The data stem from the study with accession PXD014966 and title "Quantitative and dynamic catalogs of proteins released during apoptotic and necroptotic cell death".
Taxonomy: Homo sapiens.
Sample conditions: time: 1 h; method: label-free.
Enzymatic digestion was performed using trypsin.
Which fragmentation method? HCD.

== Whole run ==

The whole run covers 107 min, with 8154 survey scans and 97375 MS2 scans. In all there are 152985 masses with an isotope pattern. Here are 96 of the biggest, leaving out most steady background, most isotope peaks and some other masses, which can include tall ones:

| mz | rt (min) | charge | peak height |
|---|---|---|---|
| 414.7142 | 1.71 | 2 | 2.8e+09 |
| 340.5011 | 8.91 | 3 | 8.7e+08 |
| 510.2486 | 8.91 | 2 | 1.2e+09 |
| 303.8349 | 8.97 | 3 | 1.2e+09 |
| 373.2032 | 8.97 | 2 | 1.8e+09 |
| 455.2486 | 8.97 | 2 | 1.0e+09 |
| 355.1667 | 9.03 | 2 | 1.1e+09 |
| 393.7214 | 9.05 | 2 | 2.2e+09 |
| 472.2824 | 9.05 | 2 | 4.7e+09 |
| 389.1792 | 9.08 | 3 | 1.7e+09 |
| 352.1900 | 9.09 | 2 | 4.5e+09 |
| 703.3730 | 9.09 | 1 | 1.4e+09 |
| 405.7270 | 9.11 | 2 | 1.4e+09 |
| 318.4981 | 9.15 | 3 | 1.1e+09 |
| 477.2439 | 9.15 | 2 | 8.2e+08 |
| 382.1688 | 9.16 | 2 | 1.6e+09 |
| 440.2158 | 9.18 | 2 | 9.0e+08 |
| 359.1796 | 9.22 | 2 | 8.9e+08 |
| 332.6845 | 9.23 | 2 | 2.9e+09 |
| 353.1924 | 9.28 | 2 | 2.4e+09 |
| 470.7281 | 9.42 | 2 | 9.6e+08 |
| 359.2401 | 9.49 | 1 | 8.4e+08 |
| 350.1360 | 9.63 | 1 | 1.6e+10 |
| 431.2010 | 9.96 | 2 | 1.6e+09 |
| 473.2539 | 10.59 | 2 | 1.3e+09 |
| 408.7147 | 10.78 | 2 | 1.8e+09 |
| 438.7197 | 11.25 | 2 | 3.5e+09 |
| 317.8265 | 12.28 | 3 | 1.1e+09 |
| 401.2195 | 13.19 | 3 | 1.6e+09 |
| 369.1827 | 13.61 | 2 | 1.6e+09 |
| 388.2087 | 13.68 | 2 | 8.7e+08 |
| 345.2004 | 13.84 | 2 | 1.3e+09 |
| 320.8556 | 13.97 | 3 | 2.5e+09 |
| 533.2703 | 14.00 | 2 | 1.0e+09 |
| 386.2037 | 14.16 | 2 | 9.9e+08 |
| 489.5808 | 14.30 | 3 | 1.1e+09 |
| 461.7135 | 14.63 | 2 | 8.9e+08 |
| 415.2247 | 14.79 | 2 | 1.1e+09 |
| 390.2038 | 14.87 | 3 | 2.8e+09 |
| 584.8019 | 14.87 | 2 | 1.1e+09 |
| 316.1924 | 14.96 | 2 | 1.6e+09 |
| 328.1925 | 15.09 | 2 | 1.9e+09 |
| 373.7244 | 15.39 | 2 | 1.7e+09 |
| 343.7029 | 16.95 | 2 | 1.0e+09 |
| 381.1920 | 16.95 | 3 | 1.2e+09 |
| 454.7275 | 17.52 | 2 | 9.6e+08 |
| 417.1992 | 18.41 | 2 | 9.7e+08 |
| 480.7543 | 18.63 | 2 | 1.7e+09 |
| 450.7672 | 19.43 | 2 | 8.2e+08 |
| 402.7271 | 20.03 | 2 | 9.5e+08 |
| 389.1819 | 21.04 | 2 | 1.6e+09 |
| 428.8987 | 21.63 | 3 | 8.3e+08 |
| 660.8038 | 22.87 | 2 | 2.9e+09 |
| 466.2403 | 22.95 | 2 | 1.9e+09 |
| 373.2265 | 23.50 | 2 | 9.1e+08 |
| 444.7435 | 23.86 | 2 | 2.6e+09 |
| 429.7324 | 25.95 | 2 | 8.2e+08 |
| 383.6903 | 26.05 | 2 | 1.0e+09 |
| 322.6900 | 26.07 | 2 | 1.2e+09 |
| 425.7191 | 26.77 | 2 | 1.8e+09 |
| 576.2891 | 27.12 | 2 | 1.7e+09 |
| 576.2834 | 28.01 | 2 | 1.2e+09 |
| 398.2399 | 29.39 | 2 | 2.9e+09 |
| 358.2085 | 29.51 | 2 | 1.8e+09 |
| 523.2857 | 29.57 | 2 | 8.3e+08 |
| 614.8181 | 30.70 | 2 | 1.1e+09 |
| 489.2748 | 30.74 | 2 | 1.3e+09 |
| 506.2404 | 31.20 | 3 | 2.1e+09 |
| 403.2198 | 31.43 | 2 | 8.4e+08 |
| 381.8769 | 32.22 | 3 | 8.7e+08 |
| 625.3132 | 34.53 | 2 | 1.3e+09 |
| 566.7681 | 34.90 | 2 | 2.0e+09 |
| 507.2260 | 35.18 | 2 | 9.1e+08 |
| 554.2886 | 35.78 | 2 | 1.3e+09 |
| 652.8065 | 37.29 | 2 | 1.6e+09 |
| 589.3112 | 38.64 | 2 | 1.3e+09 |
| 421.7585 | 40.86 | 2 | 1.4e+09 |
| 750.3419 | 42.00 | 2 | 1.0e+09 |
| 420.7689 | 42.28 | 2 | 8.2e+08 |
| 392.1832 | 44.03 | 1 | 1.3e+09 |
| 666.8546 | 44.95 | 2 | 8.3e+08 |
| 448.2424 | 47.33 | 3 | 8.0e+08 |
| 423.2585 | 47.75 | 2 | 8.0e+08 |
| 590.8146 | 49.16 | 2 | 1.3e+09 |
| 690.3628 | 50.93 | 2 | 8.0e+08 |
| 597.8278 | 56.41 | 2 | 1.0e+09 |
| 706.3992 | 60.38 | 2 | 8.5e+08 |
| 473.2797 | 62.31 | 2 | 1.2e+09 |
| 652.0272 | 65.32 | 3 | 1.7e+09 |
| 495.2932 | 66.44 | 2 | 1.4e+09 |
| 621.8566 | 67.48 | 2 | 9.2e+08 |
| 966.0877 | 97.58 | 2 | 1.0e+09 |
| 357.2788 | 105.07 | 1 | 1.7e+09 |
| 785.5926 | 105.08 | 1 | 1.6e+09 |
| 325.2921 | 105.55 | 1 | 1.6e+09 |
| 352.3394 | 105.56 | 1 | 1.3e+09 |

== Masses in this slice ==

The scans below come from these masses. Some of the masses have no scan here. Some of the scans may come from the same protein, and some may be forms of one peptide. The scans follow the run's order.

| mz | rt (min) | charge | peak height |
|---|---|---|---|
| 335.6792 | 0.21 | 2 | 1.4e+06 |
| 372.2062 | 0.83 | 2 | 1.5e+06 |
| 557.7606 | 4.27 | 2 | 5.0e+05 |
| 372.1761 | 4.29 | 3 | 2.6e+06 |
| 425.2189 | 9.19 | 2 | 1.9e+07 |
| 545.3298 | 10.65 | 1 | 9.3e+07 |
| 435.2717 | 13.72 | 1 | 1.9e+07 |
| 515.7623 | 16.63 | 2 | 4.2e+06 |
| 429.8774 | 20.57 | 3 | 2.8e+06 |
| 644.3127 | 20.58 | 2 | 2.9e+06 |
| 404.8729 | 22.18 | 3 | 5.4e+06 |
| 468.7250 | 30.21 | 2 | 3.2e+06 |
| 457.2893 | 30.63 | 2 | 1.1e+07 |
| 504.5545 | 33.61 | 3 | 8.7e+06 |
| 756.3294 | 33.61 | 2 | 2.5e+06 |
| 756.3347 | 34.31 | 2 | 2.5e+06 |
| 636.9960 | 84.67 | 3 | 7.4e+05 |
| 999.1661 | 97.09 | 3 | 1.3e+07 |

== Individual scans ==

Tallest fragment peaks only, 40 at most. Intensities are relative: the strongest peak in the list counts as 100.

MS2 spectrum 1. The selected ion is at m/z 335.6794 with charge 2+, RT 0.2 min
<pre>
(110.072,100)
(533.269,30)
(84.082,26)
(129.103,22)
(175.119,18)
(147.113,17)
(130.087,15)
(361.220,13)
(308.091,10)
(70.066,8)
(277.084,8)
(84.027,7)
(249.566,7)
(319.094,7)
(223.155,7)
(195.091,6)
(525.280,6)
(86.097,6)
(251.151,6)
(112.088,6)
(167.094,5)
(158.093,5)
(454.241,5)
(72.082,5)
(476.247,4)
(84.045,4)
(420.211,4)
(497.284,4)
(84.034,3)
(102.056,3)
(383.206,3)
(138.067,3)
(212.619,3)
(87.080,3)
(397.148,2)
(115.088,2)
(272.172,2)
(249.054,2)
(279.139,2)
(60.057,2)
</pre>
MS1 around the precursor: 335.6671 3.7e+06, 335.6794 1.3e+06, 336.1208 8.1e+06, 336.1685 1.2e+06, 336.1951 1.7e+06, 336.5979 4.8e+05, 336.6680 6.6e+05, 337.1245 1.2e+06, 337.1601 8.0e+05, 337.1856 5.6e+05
Proposed peptide: no reliable match

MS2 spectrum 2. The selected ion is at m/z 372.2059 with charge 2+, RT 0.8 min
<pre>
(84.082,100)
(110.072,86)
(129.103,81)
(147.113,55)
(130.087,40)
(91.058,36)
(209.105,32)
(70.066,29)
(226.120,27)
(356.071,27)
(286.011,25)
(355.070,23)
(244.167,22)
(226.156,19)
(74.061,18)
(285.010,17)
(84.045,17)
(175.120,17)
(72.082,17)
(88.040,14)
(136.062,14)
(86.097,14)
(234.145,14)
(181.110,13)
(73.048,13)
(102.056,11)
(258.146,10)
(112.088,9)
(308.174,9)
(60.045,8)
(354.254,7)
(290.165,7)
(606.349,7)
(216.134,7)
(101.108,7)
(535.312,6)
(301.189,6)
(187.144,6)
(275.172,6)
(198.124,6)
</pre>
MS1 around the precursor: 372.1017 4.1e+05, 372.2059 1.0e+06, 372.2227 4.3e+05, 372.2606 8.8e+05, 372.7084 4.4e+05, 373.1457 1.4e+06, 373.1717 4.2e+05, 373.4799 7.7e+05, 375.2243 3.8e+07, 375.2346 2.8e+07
Proposed peptide: HAVTTSK [almost certain]
Peak annotations:
  147.11 y1
  234.15 y2
  535.31 y5
  606.35 y6
  209.11 b2
  308.17 b3
  129.10 y1-H2O
  130.09 y1-NH3
  216.13 y2-H2O
  290.17 b3-H2O
  181.11 a2
  60.05 immonium S
  72.08 immonium V
  74.06 immonium T
  84.08 immonium K-NH3
  101.11 immonium K
  110.07 immonium H

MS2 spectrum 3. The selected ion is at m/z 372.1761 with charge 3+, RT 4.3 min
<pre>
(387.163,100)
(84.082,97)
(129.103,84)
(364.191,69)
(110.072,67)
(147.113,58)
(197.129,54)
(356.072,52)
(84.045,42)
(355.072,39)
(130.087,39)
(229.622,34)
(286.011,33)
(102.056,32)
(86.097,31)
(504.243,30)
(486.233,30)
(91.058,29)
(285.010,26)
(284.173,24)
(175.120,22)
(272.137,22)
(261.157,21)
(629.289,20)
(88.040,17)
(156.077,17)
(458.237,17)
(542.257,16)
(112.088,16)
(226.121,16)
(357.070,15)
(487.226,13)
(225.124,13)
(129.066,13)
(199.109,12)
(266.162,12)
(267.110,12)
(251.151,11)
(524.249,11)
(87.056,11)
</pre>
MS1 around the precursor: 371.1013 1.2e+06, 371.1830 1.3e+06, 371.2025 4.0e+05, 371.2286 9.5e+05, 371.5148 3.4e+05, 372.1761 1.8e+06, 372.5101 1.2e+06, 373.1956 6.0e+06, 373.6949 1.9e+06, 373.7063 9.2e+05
Proposed peptide: DRDVSEEHK [almost certain]
Peak annotations:
  147.11 y1
  284.17 y2
  542.26 y4
  629.29 y5
  272.14 b2
  387.16 b3
  486.23 b4
  129.10 y1-H2O
  130.09 y1-NH3
  266.16 y2-H2O
  524.25 y4-H2O
  88.04 a1
  458.24 a4
  84.05 immonium E-H2O
  84.08 immonium K-NH3
  102.06 immonium E
  110.07 immonium H
  112.09 immonium R-NH3

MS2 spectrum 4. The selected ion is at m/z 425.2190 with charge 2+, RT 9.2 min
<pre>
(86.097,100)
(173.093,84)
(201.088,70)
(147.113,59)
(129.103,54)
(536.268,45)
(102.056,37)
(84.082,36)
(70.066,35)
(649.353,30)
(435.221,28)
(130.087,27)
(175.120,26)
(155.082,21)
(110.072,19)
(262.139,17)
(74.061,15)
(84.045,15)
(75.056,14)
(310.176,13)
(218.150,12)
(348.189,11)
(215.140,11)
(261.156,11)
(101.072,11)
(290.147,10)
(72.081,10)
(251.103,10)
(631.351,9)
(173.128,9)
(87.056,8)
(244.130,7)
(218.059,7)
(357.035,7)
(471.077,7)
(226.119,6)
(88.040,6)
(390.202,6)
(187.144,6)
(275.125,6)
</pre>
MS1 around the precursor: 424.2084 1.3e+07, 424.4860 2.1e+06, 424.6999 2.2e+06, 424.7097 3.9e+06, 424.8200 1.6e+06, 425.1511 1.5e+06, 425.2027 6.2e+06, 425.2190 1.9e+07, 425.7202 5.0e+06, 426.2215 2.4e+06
Proposed peptide: AEITSSNK [almost certain]
Peak annotations:
  147.11 y1
  261.16 y2
  348.19 y3
  435.22 y4
  536.27 y5
  649.35 y6
  201.09 b2
  129.10 y1-H2O
  130.09 y1-NH3
  244.13 y2-NH3
  173.09 a2
  187.14 int. IT-CO
  215.14 int. IT
  74.06 immonium T
  84.05 immonium E-H2O
  84.08 immonium K-NH3
  86.10 immonium L/I
  87.06 immonium N
  102.06 immonium E

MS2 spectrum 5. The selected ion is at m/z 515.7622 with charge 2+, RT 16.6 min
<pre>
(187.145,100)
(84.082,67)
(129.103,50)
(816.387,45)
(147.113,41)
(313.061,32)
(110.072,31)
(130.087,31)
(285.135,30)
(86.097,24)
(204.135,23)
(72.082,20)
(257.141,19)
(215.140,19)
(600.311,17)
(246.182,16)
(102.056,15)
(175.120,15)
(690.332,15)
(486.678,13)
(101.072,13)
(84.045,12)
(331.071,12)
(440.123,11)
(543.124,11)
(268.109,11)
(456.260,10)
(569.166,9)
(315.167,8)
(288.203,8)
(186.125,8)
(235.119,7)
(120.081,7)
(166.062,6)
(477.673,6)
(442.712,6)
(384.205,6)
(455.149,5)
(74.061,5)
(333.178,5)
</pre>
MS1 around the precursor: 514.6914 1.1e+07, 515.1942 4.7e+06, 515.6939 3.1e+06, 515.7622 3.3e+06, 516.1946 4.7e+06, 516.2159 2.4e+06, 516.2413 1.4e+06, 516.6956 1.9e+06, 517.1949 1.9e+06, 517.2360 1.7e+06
Proposed peptide: TISEGSPSPR [highly likely]
Peak annotations:
  175.12 y1
  456.26 y4
  600.31 y6
  816.39 y8
  215.14 b2
  74.06 a1
  187.15 a2
  84.05 immonium E-H2O
  86.10 immonium L/I
  102.06 immonium E

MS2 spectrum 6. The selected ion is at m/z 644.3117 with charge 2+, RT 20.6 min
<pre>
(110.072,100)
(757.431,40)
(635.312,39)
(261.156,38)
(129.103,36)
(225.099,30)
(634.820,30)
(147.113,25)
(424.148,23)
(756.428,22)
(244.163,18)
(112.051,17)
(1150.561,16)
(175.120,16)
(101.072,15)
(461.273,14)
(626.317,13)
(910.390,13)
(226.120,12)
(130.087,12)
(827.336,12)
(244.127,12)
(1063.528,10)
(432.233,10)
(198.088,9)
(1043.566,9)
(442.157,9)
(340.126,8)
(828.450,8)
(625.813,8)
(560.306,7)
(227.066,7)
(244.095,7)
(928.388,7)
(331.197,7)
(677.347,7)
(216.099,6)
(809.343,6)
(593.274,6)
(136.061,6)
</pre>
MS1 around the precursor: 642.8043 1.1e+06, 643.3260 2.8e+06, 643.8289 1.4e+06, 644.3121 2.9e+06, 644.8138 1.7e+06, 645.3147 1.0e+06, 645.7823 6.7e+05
Proposed peptide: HSDASLTDTVNK [almost certain]
Peak annotations:
  147.11 y1
  261.16 y2
  461.27 y4
  677.35 y6
  1063.53 y10
  1150.56 y11
  225.10 b2
  340.13 b3
  129.10 y1-H2O
  130.09 y1-NH3
  244.13 y2-NH3
  593.27 b6-H2O
  809.34 b8-H2O
  910.39 b9-H2O
  635.31 prec-H2O 2+
  110.07 immonium H

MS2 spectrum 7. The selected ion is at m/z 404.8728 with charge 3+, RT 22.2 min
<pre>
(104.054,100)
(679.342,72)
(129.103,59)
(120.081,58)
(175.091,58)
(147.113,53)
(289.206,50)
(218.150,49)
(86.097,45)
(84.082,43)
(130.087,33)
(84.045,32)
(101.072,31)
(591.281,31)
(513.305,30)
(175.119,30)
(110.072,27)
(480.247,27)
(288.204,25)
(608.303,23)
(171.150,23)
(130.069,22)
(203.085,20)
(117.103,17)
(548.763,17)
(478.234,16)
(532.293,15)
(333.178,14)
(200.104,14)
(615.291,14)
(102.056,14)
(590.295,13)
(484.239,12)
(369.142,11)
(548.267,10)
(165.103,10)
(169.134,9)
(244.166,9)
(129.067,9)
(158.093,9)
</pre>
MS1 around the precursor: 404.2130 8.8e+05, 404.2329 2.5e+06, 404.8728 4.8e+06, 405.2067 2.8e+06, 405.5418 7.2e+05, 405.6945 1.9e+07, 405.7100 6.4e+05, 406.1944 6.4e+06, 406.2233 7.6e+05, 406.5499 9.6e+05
Proposed peptide: VQEQLHMAEK [highly likely]
Peak annotations:
  147.11 y1
  478.23 y4
  615.29 y5
  129.10 y1-H2O
  130.09 y1-NH3
  130.07 y2-NH3 2+
  484.24 y8-H2O 2+
  548.27 y9-H2O 2+
  548.76 y9-NH3 2+
  84.05 immonium E-H2O
  84.08 immonium K-NH3
  86.10 immonium L/I
  101.07 immonium Q
  102.06 immonium E
  104.05 immonium M
  110.07 immonium H

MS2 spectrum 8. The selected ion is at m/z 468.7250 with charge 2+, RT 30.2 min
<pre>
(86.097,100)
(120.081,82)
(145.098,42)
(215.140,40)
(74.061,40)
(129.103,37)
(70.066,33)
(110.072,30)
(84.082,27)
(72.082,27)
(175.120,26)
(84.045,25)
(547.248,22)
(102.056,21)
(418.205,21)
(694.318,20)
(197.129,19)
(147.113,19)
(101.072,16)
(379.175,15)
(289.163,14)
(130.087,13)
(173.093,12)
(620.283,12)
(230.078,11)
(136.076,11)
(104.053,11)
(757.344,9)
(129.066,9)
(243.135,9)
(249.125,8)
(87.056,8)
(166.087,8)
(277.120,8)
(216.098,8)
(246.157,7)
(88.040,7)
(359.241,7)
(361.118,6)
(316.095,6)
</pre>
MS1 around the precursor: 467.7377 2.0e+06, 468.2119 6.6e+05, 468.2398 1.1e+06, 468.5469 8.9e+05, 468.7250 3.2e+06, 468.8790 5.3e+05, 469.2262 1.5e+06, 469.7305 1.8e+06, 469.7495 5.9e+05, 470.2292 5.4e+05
Proposed peptide: ELFEENR [highly likely]
Peak annotations:
  175.12 y1
  289.16 y2
  418.21 y3
  547.25 y4
  694.32 y5
  243.14 b2
  102.06 a1
  215.14 a2
  249.13 int. FE-CO
  277.12 int. FE
  84.05 immonium E-H2O
  86.10 immonium L/I
  87.06 immonium N
  120.08 immonium F

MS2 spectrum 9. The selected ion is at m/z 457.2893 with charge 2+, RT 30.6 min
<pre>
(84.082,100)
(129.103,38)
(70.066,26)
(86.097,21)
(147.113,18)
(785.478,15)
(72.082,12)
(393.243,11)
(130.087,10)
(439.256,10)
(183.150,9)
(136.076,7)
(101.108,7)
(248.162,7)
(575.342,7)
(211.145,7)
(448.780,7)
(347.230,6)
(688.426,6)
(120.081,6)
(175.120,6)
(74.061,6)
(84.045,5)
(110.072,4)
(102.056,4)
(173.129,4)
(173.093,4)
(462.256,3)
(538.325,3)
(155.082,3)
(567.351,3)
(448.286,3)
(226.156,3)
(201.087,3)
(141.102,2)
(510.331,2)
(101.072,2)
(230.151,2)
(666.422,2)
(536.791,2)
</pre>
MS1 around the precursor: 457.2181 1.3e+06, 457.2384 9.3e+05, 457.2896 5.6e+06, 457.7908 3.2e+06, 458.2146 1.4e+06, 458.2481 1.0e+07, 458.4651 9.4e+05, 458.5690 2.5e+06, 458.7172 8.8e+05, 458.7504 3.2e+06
Proposed peptide: KPILDVTK [almost certain]
Peak annotations:
  147.11 y1
  248.16 y2
  347.23 y3
  462.26 y4
  575.34 y5
  688.43 y6
  785.48 y7
  393.24 y7 2+
  226.16 b2
  567.35 b5
  666.42 b6
  129.10 y1-H2O
  130.09 y1-NH3
  230.15 y2-H2O
  101.11 a1
  448.29 prec-H2O 2+
  448.78 prec-NH3 2+
  183.15 int. PI-CO
  211.15 int. PI
  439.26 int. PILD
  538.33 int. PILDV
  70.07 immonium P
  72.08 immonium V
  74.06 immonium T
  84.08 immonium K-NH3
  86.10 immonium L/I

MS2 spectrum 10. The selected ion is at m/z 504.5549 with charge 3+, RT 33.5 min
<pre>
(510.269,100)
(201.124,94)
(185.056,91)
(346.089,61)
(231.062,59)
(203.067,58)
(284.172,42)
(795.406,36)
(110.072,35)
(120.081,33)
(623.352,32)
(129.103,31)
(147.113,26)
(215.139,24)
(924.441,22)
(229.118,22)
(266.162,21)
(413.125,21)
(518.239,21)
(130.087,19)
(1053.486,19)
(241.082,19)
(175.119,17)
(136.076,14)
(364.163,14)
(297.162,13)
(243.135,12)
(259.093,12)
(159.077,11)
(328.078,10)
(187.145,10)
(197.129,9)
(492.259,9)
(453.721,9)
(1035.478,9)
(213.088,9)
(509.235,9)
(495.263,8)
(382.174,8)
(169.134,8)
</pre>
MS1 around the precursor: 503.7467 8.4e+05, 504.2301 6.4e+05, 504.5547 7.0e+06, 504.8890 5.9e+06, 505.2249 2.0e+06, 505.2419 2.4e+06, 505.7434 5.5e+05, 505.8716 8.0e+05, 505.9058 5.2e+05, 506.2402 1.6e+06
Proposed peptide: DDDIEEGDLPEHK [almost certain]
Peak annotations:
  147.11 y1
  284.17 y2
  510.27 y4
  623.35 y5
  795.41 y7
  924.44 y8
  1053.49 y9
  231.06 b2
  346.09 b3
  129.10 y1-H2O
  130.09 y1-NH3
  266.16 y2-H2O
  492.26 y4-H2O
  453.72 y8-H2O 2+
  1035.48 y9-H2O
  518.24 y9-H2O 2+
  328.08 b3-H2O
  203.07 a2
  201.12 int. DI-CO
  215.14 int. IE-CO
  229.12 int. DI
  241.08 int. EE-H2O
  243.14 int. IE
  259.09 int. EE
  364.16 int. PEH
  110.07 immonium H

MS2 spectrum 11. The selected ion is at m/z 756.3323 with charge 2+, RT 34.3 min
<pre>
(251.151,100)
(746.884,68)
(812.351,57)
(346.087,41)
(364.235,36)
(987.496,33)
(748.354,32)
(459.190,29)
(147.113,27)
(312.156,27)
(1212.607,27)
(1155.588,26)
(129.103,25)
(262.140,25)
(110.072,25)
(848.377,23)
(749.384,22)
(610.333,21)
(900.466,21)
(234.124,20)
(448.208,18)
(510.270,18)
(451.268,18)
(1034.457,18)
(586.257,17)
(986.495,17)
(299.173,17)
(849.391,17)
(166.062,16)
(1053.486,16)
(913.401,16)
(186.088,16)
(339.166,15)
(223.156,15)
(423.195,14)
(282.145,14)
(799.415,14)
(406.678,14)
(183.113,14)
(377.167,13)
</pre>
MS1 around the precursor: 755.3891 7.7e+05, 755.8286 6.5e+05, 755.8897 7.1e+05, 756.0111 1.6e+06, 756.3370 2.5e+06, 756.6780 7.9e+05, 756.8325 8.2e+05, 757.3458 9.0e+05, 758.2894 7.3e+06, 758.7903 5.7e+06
The same neutral mass as scan 10, at another charge. Shared peaks include scan 10's b3, y1, y4 and y9.
Proposed peptide: DDDIEEGDLPEHK [highly likely]
Peak annotations:
  147.11 y1
  510.27 y4
  1053.49 y9
  346.09 b3
  129.10 y1-H2O
  110.07 immonium H

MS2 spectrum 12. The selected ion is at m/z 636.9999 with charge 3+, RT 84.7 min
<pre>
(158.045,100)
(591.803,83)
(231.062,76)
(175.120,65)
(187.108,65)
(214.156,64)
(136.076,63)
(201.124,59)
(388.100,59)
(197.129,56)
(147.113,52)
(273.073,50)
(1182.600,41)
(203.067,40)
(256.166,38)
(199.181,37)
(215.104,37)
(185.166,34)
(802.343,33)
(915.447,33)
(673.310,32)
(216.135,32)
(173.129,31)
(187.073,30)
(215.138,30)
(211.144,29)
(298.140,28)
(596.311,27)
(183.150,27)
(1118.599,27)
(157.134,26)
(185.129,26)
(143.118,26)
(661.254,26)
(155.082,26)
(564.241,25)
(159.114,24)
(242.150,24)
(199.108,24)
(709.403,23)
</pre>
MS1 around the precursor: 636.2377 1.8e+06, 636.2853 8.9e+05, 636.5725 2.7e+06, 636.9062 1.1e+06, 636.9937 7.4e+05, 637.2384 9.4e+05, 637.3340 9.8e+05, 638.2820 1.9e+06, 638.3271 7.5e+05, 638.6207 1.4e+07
Proposed peptide: QISVADLPGLIEGAHM[Oxidation]NK [highly likely]
Peak annotations:
  147.11 y1
  673.31 y6
  915.45 y8
  1182.60 y11
  591.80 y11 2+
  242.15 b2
  1118.60 y11-CH4SO
  596.31 b6-H2O
  214.16 a2

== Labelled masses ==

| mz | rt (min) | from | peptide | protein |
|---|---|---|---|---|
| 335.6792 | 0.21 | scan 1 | unknown | - |
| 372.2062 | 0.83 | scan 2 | HAVTTSK | GTPBP10 |
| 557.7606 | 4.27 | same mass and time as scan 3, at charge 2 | DRDVSEEHK | NAA25 |
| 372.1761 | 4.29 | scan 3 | DRDVSEEHK | NAA25 |
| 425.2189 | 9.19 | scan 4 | AEITSSNK | LZTFL1 |
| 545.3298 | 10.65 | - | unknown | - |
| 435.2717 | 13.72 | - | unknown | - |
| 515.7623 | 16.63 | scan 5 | TISEGSPSPR | ARSB |
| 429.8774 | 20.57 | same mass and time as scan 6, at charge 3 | HSDASLTDTVNK | TASOR |
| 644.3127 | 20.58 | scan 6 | HSDASLTDTVNK | TASOR |
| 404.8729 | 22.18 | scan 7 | VQEQLHMAEK | LZTFL1 |
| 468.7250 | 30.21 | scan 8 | ELFEENR | TASOR |
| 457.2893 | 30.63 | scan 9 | KPILDVTK | LZTFL1 |
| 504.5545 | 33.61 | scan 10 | DDDIEEGDLPEHK | MESD |
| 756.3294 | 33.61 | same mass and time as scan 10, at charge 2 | DDDIEEGDLPEHK | MESD |
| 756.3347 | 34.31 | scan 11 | DDDIEEGDLPEHK | MESD |
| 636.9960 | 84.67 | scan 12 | QISVADLPGLIEGAHM[Oxidation]NK | GTPBP10 |
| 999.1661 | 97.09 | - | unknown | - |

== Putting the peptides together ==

- Scans 2 and 12: 2 peptides of GTP-binding protein 10 (GTPBP10, A4D1E9). These scans cover residues 197-214 and 377-383 of its 387 residues.
- Scans 4, 7 and 9: 3 peptides of Leucine zipper transcription factor-like protein 1 (LZTFL1, Q9NQ48). These scans cover residues 120-135 and 250-259 of its 299 residues.
- Scans 6 and 8: 2 peptides of Protein TASOR (TASOR, Q9UK61). These scans cover residues 621-627 and 784-795 of its 1670 residues.